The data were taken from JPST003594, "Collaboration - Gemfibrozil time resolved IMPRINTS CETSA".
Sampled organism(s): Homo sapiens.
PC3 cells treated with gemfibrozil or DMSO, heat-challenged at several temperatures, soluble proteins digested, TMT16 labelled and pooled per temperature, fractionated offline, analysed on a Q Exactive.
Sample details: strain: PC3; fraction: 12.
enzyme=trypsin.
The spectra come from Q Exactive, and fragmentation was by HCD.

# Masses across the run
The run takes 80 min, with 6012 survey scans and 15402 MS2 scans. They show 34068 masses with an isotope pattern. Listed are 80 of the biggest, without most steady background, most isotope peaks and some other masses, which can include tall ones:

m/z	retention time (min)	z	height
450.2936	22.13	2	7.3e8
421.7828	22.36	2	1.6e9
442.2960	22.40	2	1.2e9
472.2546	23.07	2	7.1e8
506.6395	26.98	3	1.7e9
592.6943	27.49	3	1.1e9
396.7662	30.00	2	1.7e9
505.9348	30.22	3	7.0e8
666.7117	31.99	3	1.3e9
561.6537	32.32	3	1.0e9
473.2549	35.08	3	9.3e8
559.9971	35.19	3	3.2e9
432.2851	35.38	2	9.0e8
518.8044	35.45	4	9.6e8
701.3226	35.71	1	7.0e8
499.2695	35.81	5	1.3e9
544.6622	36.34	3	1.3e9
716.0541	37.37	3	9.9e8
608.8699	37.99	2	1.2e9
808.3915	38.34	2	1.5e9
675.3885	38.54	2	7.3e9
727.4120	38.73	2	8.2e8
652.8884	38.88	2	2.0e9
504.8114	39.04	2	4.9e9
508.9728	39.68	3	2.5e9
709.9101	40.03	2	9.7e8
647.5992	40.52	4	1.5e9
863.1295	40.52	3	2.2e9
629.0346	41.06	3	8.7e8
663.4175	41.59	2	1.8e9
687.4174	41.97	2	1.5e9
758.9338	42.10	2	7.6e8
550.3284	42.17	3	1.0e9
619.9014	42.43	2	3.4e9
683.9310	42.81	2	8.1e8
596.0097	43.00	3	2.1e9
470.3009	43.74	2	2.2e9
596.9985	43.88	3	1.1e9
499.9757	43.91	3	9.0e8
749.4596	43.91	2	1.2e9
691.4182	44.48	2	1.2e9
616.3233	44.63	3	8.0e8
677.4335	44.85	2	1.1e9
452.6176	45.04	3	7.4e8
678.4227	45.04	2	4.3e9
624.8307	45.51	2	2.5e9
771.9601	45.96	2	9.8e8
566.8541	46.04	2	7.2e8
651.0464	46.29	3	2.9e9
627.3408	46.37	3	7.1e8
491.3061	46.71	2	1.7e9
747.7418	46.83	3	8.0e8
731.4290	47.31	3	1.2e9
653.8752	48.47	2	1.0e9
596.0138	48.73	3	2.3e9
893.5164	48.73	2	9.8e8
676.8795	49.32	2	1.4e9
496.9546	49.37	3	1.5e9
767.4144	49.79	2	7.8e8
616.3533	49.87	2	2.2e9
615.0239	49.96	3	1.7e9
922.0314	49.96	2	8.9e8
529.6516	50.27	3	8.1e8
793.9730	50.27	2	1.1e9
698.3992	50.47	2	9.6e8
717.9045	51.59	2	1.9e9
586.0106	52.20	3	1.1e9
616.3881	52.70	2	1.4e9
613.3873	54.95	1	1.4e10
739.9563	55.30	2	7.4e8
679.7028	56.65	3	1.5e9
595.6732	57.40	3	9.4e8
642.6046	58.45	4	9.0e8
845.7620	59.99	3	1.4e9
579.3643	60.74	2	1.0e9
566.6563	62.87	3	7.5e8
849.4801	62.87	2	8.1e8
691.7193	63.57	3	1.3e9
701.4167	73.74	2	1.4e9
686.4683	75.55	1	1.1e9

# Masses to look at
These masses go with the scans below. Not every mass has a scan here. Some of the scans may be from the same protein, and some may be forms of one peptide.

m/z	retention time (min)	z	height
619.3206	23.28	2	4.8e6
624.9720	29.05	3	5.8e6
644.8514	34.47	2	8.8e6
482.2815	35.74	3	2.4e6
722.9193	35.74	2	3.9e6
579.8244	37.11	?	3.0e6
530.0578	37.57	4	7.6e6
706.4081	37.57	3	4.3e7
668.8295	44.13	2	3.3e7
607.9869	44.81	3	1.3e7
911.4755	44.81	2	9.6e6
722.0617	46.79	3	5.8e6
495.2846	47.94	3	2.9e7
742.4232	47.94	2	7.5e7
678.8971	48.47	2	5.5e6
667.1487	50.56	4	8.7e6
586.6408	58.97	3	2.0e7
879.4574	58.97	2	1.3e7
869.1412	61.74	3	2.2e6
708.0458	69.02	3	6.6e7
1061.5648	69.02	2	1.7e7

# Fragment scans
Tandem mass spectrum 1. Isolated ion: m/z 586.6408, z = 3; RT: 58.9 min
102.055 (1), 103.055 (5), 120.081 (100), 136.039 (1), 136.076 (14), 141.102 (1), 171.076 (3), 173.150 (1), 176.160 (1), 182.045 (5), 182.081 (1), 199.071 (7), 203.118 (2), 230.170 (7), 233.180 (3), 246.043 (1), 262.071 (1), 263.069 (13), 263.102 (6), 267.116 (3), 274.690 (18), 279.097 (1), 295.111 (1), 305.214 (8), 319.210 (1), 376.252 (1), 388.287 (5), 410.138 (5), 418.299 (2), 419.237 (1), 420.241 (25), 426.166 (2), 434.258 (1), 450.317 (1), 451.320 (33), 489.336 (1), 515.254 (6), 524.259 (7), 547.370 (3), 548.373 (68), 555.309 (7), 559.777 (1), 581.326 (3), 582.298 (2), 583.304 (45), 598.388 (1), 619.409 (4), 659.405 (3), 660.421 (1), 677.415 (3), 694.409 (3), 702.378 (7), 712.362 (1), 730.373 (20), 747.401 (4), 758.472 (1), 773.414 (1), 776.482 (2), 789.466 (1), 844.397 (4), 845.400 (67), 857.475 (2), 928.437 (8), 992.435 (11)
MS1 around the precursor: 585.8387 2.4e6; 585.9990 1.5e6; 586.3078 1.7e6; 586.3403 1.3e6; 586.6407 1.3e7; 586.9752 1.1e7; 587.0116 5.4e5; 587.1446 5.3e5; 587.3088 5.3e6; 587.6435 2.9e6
Marked peaks: 120.081 -> Imm-F, 136.076 -> Imm-Y, 263.069 -> internal-DM[+15.9949], 263.102 -> internal-FD, 267.116 -> internal-M[+15.9949]F-CO, 274.690 -> y2²⁺, 295.111 -> internal-M[+15.9949]F, 305.214 -> tag ion, 410.138 -> internal-FDM[+15.9949], 420.241 -> b1, 426.166 -> internal-YFD, 451.320 -> y1, 548.373 -> y2, 555.309 -> a2, 583.304 -> b2, 619.409 -> y3, 702.378 -> a3, 712.362 -> b3-H2O, 730.373 -> b3, 845.400 -> b4, 928.437 -> b5-CH4SO, 992.435 -> b5
Possible sequences:
  [+304.2071]-DYFDM[+15.9949]FAPK[+304.2071] | 99%

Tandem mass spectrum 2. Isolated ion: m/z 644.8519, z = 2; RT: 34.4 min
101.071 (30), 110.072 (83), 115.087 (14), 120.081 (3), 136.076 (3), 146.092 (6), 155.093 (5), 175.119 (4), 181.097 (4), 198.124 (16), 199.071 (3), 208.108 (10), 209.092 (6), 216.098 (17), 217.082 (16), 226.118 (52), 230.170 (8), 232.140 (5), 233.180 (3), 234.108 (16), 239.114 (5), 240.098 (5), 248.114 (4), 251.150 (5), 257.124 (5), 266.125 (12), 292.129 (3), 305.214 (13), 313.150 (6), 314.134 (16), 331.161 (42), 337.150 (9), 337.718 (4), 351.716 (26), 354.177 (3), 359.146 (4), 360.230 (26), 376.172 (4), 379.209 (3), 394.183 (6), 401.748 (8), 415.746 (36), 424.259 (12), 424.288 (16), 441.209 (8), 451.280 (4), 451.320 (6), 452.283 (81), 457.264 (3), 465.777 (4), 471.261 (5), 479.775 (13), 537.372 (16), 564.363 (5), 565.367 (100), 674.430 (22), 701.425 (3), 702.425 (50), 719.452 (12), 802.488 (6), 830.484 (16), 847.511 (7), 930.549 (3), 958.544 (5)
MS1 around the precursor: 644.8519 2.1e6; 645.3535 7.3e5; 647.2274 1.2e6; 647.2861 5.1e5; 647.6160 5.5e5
Marked peaks: 101.071 -> Imm-Q, 110.072 -> Imm-H, 120.081 -> Imm-F, 198.124 -> internal-QP-CO, 216.098 -> y2-H2O, 217.082 -> y2-NH3, 226.118 -> internal-QP, 234.108 -> y2, 251.150 -> internal-IH, 257.124 -> internal-QQ, 266.125 -> internal-HQ, 305.214 -> tag ion, 313.150 -> y3-H2O, 314.134 -> y3-NH3, 331.161 -> y3, 354.177 -> internal-QQP, 379.209 -> internal-IHQ, 394.183 -> internal-HQQ, 415.746 -> b4²⁺, 424.288 -> a1, 441.209 -> y4-H2O, 452.283 -> b1, 471.261 -> b5-NH3²⁺, 479.775 -> b5²⁺, 537.372 -> a2, 565.367 -> b2, 674.430 -> a3, 702.425 -> b3, 802.488 -> a4, 830.484 -> b4, 930.549 -> a5, 958.544 -> b5
Possible sequences:
  [+304.2071]-FIHQQPQS | 99%

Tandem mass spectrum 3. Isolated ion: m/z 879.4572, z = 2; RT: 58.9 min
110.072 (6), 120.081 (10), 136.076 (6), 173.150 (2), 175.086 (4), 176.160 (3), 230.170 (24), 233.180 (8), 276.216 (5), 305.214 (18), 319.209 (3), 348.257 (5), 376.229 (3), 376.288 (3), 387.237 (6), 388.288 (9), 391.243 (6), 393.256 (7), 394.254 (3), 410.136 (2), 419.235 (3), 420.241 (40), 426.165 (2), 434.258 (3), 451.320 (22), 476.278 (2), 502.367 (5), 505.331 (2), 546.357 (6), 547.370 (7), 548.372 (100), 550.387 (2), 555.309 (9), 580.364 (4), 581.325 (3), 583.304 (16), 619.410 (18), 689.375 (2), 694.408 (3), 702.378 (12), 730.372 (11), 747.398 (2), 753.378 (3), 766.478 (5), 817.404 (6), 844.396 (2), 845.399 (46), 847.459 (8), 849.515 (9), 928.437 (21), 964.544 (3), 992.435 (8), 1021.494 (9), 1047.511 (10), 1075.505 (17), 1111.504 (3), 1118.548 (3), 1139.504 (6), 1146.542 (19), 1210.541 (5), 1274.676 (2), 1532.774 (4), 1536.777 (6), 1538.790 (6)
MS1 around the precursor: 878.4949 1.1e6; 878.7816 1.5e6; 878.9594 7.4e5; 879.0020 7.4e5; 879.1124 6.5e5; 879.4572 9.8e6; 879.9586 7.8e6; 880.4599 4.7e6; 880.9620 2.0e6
The same neutral mass as scan 1, at another charge and at about the same time. Shared peaks include scan 1's b1, b2, b3, b4, b5, y1, y2 and y3.
Marked peaks: 120.081 -> Imm-F, 136.076 -> Imm-Y, 305.214 -> tag ion, 410.136 -> internal-FDM[+15.9949], 420.241 -> b1, 426.165 -> internal-YFD, 451.320 -> y1, 548.372 -> y2, 555.309 -> a2, 583.304 -> b2, 619.410 -> y3, 702.378 -> a3, 730.372 -> b3, 766.478 -> y4, 817.404 -> a4, 845.399 -> b4, 847.459 -> parent-CH4SO²⁺, 849.515 -> y5-CH4SO, 928.437 -> b5-CH4SO, 964.544 -> y6-CH4SO, 992.435 -> b5, 1075.505 -> b6-CH4SO, 1111.504 -> a6, 1139.504 -> b6, 1146.542 -> b7-CH4SO, 1210.541 -> b7, 1274.676 -> y8-CH4SO
Possible sequences:
  [+304.2071]-DYFDM[+15.9949]FAPK[+304.2071] | 99%

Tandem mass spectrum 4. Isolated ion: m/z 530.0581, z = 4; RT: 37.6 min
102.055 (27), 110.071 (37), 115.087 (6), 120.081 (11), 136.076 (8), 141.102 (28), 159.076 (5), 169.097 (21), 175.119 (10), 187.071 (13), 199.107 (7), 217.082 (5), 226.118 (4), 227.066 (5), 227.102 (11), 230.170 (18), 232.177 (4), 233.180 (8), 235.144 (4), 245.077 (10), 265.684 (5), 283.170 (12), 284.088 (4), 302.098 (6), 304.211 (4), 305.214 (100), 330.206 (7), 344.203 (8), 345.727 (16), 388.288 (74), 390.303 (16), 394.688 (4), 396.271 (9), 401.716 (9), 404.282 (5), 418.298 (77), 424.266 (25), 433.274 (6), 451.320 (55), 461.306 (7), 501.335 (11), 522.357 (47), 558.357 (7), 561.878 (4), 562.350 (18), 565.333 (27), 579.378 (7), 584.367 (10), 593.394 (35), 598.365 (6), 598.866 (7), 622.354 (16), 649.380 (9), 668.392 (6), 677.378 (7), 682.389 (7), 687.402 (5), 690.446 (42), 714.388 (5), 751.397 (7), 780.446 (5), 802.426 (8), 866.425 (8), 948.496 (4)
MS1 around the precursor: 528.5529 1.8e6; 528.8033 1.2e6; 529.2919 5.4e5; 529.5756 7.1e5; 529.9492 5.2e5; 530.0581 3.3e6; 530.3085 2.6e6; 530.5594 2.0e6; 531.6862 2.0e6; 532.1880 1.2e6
Marked peaks: 102.055 -> Imm-E, 284.088 -> internal-GED-H2O, 302.098 -> internal-GED, 305.214 -> tag ion, 345.727 -> y4²⁺, 390.303 -> a1, 418.298 -> b1, 451.320 -> y1, 501.335 -> b2-CH4SO, 522.357 -> y2, 558.357 -> b3-CH4SO, 561.878 -> y5²⁺, 565.333 -> b2, 593.394 -> y3, 622.354 -> b3, 677.378 -> internal-DEK[+304.2071], 687.402 -> b4-CH4SO, 690.446 -> y4, 714.388 -> b7²⁺, 751.397 -> b4, 802.426 -> b5-CH4SO, 866.425 -> b5
Possible sequences:
  [+304.2071]-LM[+15.9949]GEDEK[+304.2071]PAAK[+304.2071] | 99%

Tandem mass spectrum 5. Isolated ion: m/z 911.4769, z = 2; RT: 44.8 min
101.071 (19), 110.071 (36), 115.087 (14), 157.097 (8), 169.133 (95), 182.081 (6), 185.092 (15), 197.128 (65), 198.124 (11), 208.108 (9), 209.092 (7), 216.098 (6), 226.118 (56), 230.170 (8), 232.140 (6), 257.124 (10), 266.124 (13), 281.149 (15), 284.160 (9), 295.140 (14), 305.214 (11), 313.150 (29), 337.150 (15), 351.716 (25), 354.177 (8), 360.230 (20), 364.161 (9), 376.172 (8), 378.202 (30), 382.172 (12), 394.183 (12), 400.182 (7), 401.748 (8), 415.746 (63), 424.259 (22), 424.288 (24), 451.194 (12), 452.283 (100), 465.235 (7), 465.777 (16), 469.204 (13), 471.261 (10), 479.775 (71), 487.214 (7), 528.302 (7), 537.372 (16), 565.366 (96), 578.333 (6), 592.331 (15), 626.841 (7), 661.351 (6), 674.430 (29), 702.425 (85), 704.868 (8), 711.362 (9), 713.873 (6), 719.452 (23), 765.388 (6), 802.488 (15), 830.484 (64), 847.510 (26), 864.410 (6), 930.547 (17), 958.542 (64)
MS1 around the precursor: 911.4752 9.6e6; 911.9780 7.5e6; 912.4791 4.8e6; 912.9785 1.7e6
Compared with scan 2, the neutral mass is about 533.25 Da heavier. Shared peaks include scan 2's b1, b2, b3, b4 and b5. Shifted by that mass: that scan's y3 to 864.410 (y8 here).
Marked peaks: 101.071 -> Imm-Q, 110.071 -> Imm-H, 157.097 -> internal-SP-CO, 169.133 -> internal-PV-CO, 182.081 -> y1, 185.092 -> internal-SP, 197.128 -> internal-PV, 198.124 -> internal-QP-CO, 216.098 -> internal-QS, 226.118 -> internal-QP, 257.124 -> internal-QQ, 266.124 -> internal-HQ, 281.149 -> y2, 284.160 -> internal-SPV, 295.140 -> internal-PQS-H2O, 305.214 -> tag ion, 313.150 -> internal-PQS, 354.177 -> internal-QQP, 378.202 -> y3, 394.183 -> internal-HQQ, 400.182 -> internal-PQSS, 424.288 -> a1, 452.283 -> b1, 465.235 -> y4, 487.214 -> internal-PQSSS, 528.302 -> b6²⁺, 537.372 -> a2, 565.366 -> b2, 592.331 -> b7²⁺, 626.841 -> b8-H2O²⁺, 674.430 -> a3, 702.425 -> b3, 713.873 -> b10-H2O²⁺, 802.488 -> a4, 830.484 -> b4, 864.410 -> y8, 930.547 -> a5, 958.542 -> b5
Possible sequences:
  [+304.2071]-FIHQQPQSSSPVY | 99%

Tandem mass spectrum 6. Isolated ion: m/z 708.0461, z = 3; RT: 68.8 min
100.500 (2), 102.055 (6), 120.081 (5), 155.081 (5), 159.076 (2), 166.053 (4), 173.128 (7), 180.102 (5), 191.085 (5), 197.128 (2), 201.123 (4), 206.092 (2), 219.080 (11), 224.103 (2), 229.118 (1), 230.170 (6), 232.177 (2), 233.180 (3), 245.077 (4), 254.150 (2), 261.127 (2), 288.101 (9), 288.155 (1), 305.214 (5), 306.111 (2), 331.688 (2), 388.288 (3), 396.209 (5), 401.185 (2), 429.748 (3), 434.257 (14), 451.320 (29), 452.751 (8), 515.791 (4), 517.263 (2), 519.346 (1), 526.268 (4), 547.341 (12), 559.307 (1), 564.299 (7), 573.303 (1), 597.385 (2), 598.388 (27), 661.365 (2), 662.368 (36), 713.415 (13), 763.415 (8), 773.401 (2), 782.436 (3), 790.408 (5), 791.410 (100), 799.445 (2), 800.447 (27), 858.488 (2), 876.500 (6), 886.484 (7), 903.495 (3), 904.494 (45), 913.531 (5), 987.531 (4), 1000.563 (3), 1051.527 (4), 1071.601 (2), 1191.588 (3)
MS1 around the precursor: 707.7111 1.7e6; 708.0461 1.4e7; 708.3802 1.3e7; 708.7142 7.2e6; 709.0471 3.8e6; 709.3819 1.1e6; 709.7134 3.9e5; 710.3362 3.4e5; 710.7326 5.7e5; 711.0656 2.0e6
Marked peaks: 102.055 -> Imm-E, 120.081 -> Imm-F, 159.076 -> internal-AS, 173.128 -> internal-SL-CO, 191.085 -> internal-M[+15.9949]A-CO, 201.123 -> internal-SL, 219.080 -> internal-M[+15.9949]A, 229.118 -> internal-LD, 245.077 -> internal-DE, 261.127 -> internal-LM[+15.9949], 288.101 -> internal-M[+15.9949]AS-H2O, 288.155 -> internal-SLS, 305.214 -> tag ion, 306.111 -> internal-M[+15.9949]AS, 434.257 -> b1, 451.320 -> y1, 519.346 -> a2, 547.341 -> b2, 598.388 -> y2, 662.368 -> b3, 713.415 -> y3, 763.415 -> a4, 773.401 -> b4-H2O, 782.436 -> y4-H2O, 791.410 -> b4, 800.447 -> y4, 876.500 -> a5, 886.484 -> b5-H2O, 904.494 -> b5, 913.531 -> y5, 987.531 -> b6-CH4SO, 1000.563 -> y6, 1051.527 -> b6, 1071.601 -> y7, 1191.588 -> b8-H2O
Possible sequences:
  [+304.2071]-ELDELM[+15.9949]ASLSDFK[+304.2071] | 99%

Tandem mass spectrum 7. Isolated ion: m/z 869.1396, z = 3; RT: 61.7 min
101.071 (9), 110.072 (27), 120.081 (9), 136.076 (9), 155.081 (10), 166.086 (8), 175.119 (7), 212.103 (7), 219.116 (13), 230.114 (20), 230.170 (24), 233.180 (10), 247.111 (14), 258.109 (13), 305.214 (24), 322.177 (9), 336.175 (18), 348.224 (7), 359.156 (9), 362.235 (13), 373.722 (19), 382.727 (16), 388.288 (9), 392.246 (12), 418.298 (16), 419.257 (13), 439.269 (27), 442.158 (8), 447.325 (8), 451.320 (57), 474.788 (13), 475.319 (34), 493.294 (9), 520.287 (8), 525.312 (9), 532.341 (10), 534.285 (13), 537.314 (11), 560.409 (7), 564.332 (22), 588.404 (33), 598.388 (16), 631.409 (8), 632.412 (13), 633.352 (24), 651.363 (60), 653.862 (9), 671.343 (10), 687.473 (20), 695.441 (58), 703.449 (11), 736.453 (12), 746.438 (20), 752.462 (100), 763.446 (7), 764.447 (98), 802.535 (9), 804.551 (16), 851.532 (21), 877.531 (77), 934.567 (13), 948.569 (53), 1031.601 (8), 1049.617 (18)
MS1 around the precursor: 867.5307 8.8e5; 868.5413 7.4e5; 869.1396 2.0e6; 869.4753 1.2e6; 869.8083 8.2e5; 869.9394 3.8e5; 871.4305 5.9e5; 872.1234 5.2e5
Marked peaks: 101.071 -> Imm-Q, 120.081 -> Imm-F, 155.081 -> internal-GP, 212.103 -> internal-TQ-H2O, 219.116 -> internal-VM[+15.9949]-CO, 230.114 -> internal-TQ, 247.111 -> internal-VM[+15.9949], 258.109 -> internal-QE, 305.214 -> tag ion, 348.224 -> y3²⁺, 359.156 -> internal-TQE, 392.246 -> b1, 451.320 -> y1, 493.294 -> b2, 564.332 -> b3, 598.388 -> y2, 633.352 -> b4-H2O, 651.363 -> b4, 695.441 -> y3, 736.453 -> a5, 746.438 -> b5-H2O, 752.462 -> y4, 764.447 -> b5, 851.532 -> y5, 877.531 -> b6, 934.567 -> y6-CH4SO, 948.569 -> b7, 1031.601 -> b8-H2O, 1049.617 -> b8
Possible sequences:
  [+304.2071]-STASLLATQESDVM[+15.9949]VGPFK[+304.2071] | 99%

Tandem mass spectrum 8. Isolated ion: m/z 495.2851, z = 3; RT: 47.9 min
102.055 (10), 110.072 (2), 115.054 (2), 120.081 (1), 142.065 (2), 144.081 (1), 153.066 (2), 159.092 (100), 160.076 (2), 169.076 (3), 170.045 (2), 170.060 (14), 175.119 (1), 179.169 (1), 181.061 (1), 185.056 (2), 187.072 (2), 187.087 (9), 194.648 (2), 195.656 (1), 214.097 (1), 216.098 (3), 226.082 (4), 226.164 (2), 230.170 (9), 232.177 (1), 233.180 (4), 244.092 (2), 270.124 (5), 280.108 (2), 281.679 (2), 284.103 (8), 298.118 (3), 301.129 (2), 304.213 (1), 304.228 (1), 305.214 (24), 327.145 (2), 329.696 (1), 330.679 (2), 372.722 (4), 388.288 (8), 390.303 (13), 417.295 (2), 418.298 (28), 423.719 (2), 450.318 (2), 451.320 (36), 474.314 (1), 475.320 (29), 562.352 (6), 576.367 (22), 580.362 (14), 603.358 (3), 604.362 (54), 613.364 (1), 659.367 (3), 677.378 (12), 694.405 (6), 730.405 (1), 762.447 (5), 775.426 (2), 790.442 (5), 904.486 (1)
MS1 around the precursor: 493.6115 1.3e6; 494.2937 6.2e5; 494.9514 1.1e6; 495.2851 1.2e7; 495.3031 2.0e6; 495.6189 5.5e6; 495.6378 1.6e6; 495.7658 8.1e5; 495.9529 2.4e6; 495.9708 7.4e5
Marked peaks: 102.055 -> Imm-E, 159.092 -> Imm-W, 187.072 -> internal-GE, 216.098 -> internal-NE-CO, 226.082 -> internal-NE-H2O, 226.164 -> y1²⁺, 244.092 -> internal-NE, 281.679 -> y2-H2O²⁺, 301.129 -> internal-WN, 305.214 -> tag ion, 390.303 -> a1, 418.298 -> b1, 451.320 -> y1, 475.320 -> b2, 562.352 -> y2-H2O, 576.367 -> a3, 580.362 -> y2, 604.362 -> b3, 677.378 -> y3-NH3, 694.405 -> y3, 762.447 -> a4, 790.442 -> b4, 904.486 -> b5
Possible sequences:
  [+304.2071]-LGEWNEK[+304.2071] | 95%

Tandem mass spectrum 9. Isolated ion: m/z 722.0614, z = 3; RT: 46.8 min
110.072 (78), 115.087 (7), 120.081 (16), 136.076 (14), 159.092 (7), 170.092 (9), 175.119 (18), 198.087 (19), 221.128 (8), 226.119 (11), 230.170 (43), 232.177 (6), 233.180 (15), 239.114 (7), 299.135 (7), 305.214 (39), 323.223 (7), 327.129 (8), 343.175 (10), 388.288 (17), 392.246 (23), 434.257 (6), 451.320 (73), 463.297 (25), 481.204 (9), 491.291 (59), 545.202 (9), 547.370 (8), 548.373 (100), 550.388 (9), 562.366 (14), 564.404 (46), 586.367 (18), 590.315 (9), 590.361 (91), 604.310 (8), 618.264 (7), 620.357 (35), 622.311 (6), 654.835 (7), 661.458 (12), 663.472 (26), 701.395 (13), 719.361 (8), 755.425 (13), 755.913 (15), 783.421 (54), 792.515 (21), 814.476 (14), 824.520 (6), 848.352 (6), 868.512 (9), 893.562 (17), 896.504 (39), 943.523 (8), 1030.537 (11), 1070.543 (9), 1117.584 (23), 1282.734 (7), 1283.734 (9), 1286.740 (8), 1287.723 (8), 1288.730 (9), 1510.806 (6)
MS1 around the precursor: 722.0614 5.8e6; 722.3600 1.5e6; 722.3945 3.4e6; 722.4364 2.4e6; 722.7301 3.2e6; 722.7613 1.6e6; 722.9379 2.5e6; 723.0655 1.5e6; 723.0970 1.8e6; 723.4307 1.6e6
Marked peaks: 110.072 -> Imm-H, 159.092 -> Imm-W, 305.214 -> tag ion, 451.320 -> y1, 463.297 -> a1, 491.291 -> b1, 545.202 -> internal-PQM[+15.9949]GD, 562.366 -> a2, 564.404 -> y2, 590.361 -> b2, 663.472 -> y3, 792.515 -> y4, 893.562 -> y5
Possible sequences:
  [+304.2071]-WVPQM[+15.9949]GDHTEVLK[+304.2071] | 99%

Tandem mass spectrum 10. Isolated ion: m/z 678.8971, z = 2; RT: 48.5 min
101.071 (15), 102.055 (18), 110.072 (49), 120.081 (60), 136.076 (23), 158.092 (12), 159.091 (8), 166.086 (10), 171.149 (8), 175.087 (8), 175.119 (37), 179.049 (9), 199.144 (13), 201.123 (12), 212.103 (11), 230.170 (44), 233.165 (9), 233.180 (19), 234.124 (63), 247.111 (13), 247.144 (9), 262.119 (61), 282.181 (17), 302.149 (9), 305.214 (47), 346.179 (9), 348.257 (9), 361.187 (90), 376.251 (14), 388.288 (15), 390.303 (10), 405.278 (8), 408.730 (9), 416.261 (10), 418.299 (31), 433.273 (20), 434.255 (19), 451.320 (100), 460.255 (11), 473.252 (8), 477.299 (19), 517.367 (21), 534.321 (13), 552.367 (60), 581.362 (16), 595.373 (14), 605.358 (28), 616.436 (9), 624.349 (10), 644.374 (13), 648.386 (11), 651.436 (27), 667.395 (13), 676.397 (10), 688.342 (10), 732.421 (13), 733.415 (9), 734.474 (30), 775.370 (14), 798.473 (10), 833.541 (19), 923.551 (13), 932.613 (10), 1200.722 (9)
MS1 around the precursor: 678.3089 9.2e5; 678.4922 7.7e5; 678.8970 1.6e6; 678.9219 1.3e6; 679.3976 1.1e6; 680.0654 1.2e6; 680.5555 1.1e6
Marked peaks: 120.081 -> Imm-F, 234.124 -> a2, 262.119 -> b2, 305.214 -> tag ion, 346.179 -> internal-VVM[+15.9949], 361.187 -> b3, 451.320 -> y1, 460.255 -> b4, 552.367 -> y2, 651.436 -> y3, 688.342 -> b6-H2O, 734.474 -> y4-CH4SO, 798.473 -> y4, 833.541 -> y5-CH4SO, 932.613 -> y6-CH4SO
Possible sequences:
  NFVVVM[+15.9949]VTK[+304.2071] | 99%

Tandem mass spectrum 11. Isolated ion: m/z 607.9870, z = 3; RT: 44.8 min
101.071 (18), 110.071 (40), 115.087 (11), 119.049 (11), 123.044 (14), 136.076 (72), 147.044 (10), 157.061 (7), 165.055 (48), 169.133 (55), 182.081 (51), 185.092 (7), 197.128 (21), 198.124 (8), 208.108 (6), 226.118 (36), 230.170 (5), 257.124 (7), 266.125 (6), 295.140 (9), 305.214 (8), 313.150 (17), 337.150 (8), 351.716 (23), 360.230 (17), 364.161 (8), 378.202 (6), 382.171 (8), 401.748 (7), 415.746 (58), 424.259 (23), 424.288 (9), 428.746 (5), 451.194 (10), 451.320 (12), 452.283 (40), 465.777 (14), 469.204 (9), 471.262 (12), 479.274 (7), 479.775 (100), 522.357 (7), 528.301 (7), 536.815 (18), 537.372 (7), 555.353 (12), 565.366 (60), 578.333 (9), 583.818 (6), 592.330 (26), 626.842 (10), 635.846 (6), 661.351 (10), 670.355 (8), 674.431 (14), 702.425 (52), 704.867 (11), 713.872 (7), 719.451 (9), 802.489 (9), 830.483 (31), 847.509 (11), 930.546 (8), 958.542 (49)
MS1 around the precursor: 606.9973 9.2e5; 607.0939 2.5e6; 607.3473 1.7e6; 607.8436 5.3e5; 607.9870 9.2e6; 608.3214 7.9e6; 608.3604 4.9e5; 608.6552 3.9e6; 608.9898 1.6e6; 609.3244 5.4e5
The same neutral mass as scan 5, at another charge and at about the same time. The peaks in common include that scan's b2, b3, b4, b5, b6²⁺, b7²⁺, y1 and y3.
Marked peaks: 101.071 -> Imm-Q, 110.071 -> Imm-H, 136.076 -> Imm-Y, 169.133 -> internal-PV-CO, 182.081 -> y1, 185.092 -> internal-SP, 197.128 -> internal-PV, 198.124 -> internal-QP-CO, 226.118 -> internal-QP, 257.124 -> internal-QQ, 266.125 -> internal-HQ, 295.140 -> internal-PQS-H2O, 305.214 -> tag ion, 313.150 -> internal-PQS, 351.716 -> b3²⁺, 378.202 -> y3, 415.746 -> b4²⁺, 424.288 -> a1, 452.283 -> b1, 471.262 -> b5-NH3²⁺, 479.775 -> b5²⁺, 528.301 -> b6²⁺, 537.372 -> a2, 565.366 -> b2, 583.818 -> b7-NH3²⁺, 592.330 -> b7²⁺, 626.842 -> b8-H2O²⁺, 635.846 -> b8²⁺, 670.355 -> b9-H2O²⁺, 674.431 -> a3, 702.425 -> b3, 713.872 -> b10-H2O²⁺, 802.489 -> a4, 830.483 -> b4, 930.546 -> a5, 958.542 -> b5
Possible sequences:
  [+304.2071]-FIHQQPQSSSPVY | 99%

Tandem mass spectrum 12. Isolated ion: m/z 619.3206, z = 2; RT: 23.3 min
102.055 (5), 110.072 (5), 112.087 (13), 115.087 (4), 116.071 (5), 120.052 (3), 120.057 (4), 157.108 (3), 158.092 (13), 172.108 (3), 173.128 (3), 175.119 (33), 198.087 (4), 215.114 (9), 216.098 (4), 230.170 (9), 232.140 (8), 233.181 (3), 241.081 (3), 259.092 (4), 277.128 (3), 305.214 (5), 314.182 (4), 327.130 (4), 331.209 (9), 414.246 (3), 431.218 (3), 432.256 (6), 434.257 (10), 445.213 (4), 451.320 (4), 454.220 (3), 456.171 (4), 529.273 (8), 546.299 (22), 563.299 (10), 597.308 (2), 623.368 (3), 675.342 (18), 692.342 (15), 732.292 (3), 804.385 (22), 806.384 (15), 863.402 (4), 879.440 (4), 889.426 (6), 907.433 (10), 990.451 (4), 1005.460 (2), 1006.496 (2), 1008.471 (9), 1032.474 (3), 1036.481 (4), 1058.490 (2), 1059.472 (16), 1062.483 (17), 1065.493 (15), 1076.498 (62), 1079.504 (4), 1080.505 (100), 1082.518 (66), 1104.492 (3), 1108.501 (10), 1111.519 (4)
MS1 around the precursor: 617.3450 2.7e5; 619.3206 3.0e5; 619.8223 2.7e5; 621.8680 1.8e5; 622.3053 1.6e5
Marked peaks: 102.055 -> Imm-E, 112.087 -> Imm-R-NH3, 157.108 -> y1-H2O, 158.092 -> y1-NH3, 175.119 -> y1, 215.114 -> y2-NH3, 232.140 -> y2, 305.214 -> tag ion, 314.182 -> y3-NH3, 331.209 -> y3, 414.246 -> y4-H2O, 432.256 -> y4, 434.257 -> b1, 529.273 -> y5-NH3, 546.299 -> y5, 563.299 -> b2, 675.342 -> y6, 692.342 -> b3, 804.385 -> y7, 806.384 -> b4, 879.440 -> a5, 889.426 -> b5-H2O, 907.433 -> b5, 1006.496 -> b6
Possible sequences:
  [+304.2071]-EEENTVGR | 99%

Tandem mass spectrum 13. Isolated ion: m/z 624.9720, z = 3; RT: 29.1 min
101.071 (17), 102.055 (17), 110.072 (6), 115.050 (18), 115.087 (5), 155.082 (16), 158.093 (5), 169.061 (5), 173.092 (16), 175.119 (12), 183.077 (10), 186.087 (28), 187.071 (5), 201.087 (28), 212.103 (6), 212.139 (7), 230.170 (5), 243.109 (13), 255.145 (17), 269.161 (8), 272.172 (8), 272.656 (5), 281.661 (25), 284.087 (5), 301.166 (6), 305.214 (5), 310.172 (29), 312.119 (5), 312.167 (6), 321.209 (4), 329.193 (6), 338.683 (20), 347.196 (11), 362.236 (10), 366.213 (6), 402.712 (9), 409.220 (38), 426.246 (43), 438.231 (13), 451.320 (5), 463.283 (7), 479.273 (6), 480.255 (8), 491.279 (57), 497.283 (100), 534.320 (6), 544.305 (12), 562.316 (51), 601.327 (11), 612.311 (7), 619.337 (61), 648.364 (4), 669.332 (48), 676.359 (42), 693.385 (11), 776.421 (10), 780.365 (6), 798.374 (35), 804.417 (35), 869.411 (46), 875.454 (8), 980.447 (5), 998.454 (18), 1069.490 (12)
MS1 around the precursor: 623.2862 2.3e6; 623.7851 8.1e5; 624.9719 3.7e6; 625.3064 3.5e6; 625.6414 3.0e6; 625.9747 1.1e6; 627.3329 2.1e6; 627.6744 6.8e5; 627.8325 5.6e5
Marked peaks: 101.071 -> Imm-Q, 102.055 -> Imm-E, 115.050 -> internal-GG, 155.082 -> internal-PG, 158.093 -> y1-NH3, 169.061 -> internal-EG-H2O, 173.092 -> internal-EA-CO, 175.119 -> y1, 183.077 -> internal-EA-H2O, 186.087 -> internal-GQ, 187.071 -> internal-EG, 201.087 -> internal-EA, 243.109 -> internal-GGQ, 255.145 -> y2-NH3, 272.172 -> y2, 305.214 -> tag ion, 312.167 -> y3-NH3, 329.193 -> y3, 362.236 -> b1, 409.220 -> y4-NH3, 426.246 -> y4, 463.283 -> a2, 480.255 -> y5-NH3, 491.279 -> b2, 497.283 -> y5, 534.320 -> a3, 544.305 -> b3-H2O, 562.316 -> b3, 601.327 -> b4-H2O, 612.311 -> y6, 619.337 -> b4, 648.364 -> a5, 669.332 -> y7, 676.359 -> b5, 776.421 -> a6, 780.365 -> y8-H2O, 798.374 -> y8, 804.417 -> b6, 869.411 -> y9, 875.454 -> b7, 980.447 -> y10-H2O, 998.454 -> y10, 1069.490 -> y11
Possible sequences:
  [+304.2071]-GEAGGQAEAEGDAPGPR | 99%

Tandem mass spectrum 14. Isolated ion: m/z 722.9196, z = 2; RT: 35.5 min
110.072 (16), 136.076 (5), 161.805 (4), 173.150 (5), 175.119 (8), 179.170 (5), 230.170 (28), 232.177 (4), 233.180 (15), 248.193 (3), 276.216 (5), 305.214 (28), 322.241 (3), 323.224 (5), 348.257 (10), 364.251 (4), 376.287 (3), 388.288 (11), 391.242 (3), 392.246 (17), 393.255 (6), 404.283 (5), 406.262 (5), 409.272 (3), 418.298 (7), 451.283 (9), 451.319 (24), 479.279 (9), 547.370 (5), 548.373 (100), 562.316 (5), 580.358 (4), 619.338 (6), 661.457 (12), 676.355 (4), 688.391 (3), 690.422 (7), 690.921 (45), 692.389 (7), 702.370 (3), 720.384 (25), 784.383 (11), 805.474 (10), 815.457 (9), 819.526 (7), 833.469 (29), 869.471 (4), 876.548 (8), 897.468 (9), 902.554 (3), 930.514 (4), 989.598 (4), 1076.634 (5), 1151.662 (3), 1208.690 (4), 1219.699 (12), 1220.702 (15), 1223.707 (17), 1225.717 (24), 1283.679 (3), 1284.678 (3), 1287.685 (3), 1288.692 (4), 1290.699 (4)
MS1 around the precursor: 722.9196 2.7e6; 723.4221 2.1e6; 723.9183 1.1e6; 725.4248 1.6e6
Marked peaks: 305.214 -> tag ion, 364.251 -> a1, 392.246 -> b1, 451.283 -> a2, 451.319 -> y1, 479.279 -> b2, 548.373 -> y2, 562.316 -> b3-CH4SO, 619.338 -> b4-CH4SO, 661.457 -> y3, 690.921 -> parent-CH4SO²⁺, 720.384 -> b5-CH4SO, 784.383 -> b5, 819.526 -> y5, 833.469 -> b6-CH4SO, 869.471 -> a6, 897.468 -> b6, 989.598 -> y7-CH4SO
Possible sequences:
  [+304.2071]-SSM[+15.9949]GTLPK[+304.2071] | 99%

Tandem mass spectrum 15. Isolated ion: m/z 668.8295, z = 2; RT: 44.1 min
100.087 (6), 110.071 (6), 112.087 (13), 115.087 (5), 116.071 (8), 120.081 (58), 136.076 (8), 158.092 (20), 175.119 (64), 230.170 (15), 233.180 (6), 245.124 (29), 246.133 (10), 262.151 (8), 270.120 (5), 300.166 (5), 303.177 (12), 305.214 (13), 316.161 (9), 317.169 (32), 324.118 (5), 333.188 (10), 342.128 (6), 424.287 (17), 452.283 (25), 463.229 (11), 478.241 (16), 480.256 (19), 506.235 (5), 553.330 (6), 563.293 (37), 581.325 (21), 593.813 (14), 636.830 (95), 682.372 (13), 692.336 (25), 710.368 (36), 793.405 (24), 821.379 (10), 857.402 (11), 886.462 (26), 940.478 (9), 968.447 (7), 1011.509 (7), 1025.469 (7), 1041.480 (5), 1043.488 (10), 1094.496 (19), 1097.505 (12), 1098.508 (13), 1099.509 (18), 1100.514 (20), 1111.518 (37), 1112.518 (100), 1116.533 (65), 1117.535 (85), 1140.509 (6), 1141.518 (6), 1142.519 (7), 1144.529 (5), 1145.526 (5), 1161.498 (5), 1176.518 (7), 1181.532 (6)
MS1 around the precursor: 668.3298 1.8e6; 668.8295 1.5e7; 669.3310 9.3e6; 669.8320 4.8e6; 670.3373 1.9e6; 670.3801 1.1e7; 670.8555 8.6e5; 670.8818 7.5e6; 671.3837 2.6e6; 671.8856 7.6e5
Marked peaks: 112.087 -> Imm-R-NH3, 120.081 -> Imm-F, 158.092 -> y1-NH3, 175.119 -> y1, 245.124 -> y2-NH3, 262.151 -> y2, 305.214 -> tag ion, 316.161 -> y3-NH3, 333.188 -> y3, 424.287 -> a1, 452.283 -> b1, 463.229 -> y4-NH3, 480.256 -> y4, 553.330 -> a2, 563.293 -> y5-CH4SO, 581.325 -> b2, 636.830 -> parent-CH4SO²⁺, 682.372 -> a3, 692.336 -> y6-CH4SO, 710.368 -> b3, 793.405 -> b4-CH4SO, 821.379 -> y7-CH4SO, 857.402 -> b4, 940.478 -> b5-CH4SO, 1011.509 -> b6-CH4SO, 1144.529 -> b7-H2O, 1145.526 -> b7-H2O isotope
Possible sequences:
  [+304.2071]-FEEM[+15.9949]FASR | 99%

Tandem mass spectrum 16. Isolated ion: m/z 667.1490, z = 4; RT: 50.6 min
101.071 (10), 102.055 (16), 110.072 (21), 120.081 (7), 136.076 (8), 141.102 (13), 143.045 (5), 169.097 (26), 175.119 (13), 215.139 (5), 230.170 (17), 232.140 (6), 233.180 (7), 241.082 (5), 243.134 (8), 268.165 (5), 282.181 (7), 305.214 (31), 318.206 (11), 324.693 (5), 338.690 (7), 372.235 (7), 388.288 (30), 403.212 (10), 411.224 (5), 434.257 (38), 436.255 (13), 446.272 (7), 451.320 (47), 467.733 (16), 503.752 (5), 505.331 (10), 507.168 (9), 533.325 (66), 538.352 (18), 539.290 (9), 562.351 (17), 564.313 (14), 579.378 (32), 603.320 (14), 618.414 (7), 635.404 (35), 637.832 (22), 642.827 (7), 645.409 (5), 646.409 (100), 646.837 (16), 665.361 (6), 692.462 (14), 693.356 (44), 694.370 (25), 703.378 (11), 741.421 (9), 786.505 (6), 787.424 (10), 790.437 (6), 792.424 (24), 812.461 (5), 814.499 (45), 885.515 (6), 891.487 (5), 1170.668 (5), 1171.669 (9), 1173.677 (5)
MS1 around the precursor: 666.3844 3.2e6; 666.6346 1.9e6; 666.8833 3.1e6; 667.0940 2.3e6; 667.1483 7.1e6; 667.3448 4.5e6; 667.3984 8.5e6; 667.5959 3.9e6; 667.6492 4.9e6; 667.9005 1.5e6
Marked peaks: 101.071 -> Imm-Q, 102.055 -> Imm-E, 282.181 -> internal-LPA, 305.214 -> tag ion, 411.224 -> internal-PALE, 434.257 -> b1, 451.320 -> y1, 505.331 -> a2, 533.325 -> b2, 562.351 -> y2-NH3, 579.378 -> y2, 618.414 -> a3, 646.409 -> b3, 692.462 -> y3, 786.505 -> a5, 790.437 -> internal-ENNK[+304.2071], 814.499 -> b5, 1170.668 -> b8
Possible sequences:
  [+304.2071]-EVLPALENNK[+304.2071]EQIQK[+304.2071] | 99%

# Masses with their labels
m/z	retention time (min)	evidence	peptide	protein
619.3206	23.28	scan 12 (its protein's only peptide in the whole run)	[+304.2071]-EEENTVGR	FN3K (rests on one peptide)
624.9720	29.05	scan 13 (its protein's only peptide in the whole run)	[+304.2071]-GEAGGQAEAEGDAPGPR	CGREF1 (rests on one peptide)
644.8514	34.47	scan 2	[+304.2071]-FIHQQPQS	PXN
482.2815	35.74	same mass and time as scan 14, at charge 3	[+304.2071]-SSM[+15.9949]GTLPK[+304.2071]	HMGCL
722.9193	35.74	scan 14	[+304.2071]-SSM[+15.9949]GTLPK[+304.2071]	HMGCL
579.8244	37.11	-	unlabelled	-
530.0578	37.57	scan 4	[+304.2071]-LM[+15.9949]GEDEK[+304.2071]PAAK[+304.2071]	PFDN2
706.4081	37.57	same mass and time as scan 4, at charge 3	[+304.2071]-LM[+15.9949]GEDEK[+304.2071]PAAK[+304.2071]	PFDN2
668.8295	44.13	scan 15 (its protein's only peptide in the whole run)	[+304.2071]-FEEM[+15.9949]FASR	RAMAC (or a close relative) (rests on one peptide)
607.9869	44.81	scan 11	[+304.2071]-FIHQQPQSSSPVY	PXN
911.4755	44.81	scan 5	[+304.2071]-FIHQQPQSSSPVY	PXN
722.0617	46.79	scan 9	[+304.2071]-WVPQM[+15.9949]GDHTEVLK[+304.2071]	HMGCL
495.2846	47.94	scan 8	[+304.2071]-LGEWNEK[+304.2071]	TPD52L2
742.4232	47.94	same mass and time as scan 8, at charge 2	[+304.2071]-LGEWNEK[+304.2071]	TPD52L2
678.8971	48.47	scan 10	NFVVVM[+15.9949]VTK[+304.2071]	RAD23A (or a close relative)
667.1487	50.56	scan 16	[+304.2071]-EVLPALENNK[+304.2071]EQIQK[+304.2071]	PFDN2
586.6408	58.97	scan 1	[+304.2071]-DYFDM[+15.9949]FAPK[+304.2071]	PXN
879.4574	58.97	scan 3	[+304.2071]-DYFDM[+15.9949]FAPK[+304.2071]	PXN
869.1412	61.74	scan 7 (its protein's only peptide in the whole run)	[+304.2071]-STASLLATQESDVM[+15.9949]VGPFK[+304.2071]	PALM2AKAP2 (rests on one peptide)
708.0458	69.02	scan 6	[+304.2071]-ELDELM[+15.9949]ASLSDFK[+304.2071]	PXN
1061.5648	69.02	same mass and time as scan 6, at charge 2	[+304.2071]-ELDELM[+15.9949]ASLSDFK[+304.2071]	PXN

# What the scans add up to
- Scans 1, 2, 3, 5, 6 and 11: 4 peptides of Paxillin (PXN, P49023). These scans cover residues 76-88, 265-277 and 467-475 of its 591 residues.
- Scans 4 and 16: 2 peptides of Prefoldin subunit 2 (PFDN2, Q9UHV9). These scans cover residues 85-99 and 126-136 of its 154 residues.
- Scans 9 and 14: 2 peptides of Hydroxymethylglutaryl-CoA lyase, mitochondrial (HMGCL, P35914). These scans cover residues 24-31 and 81-93 of its 325 residues.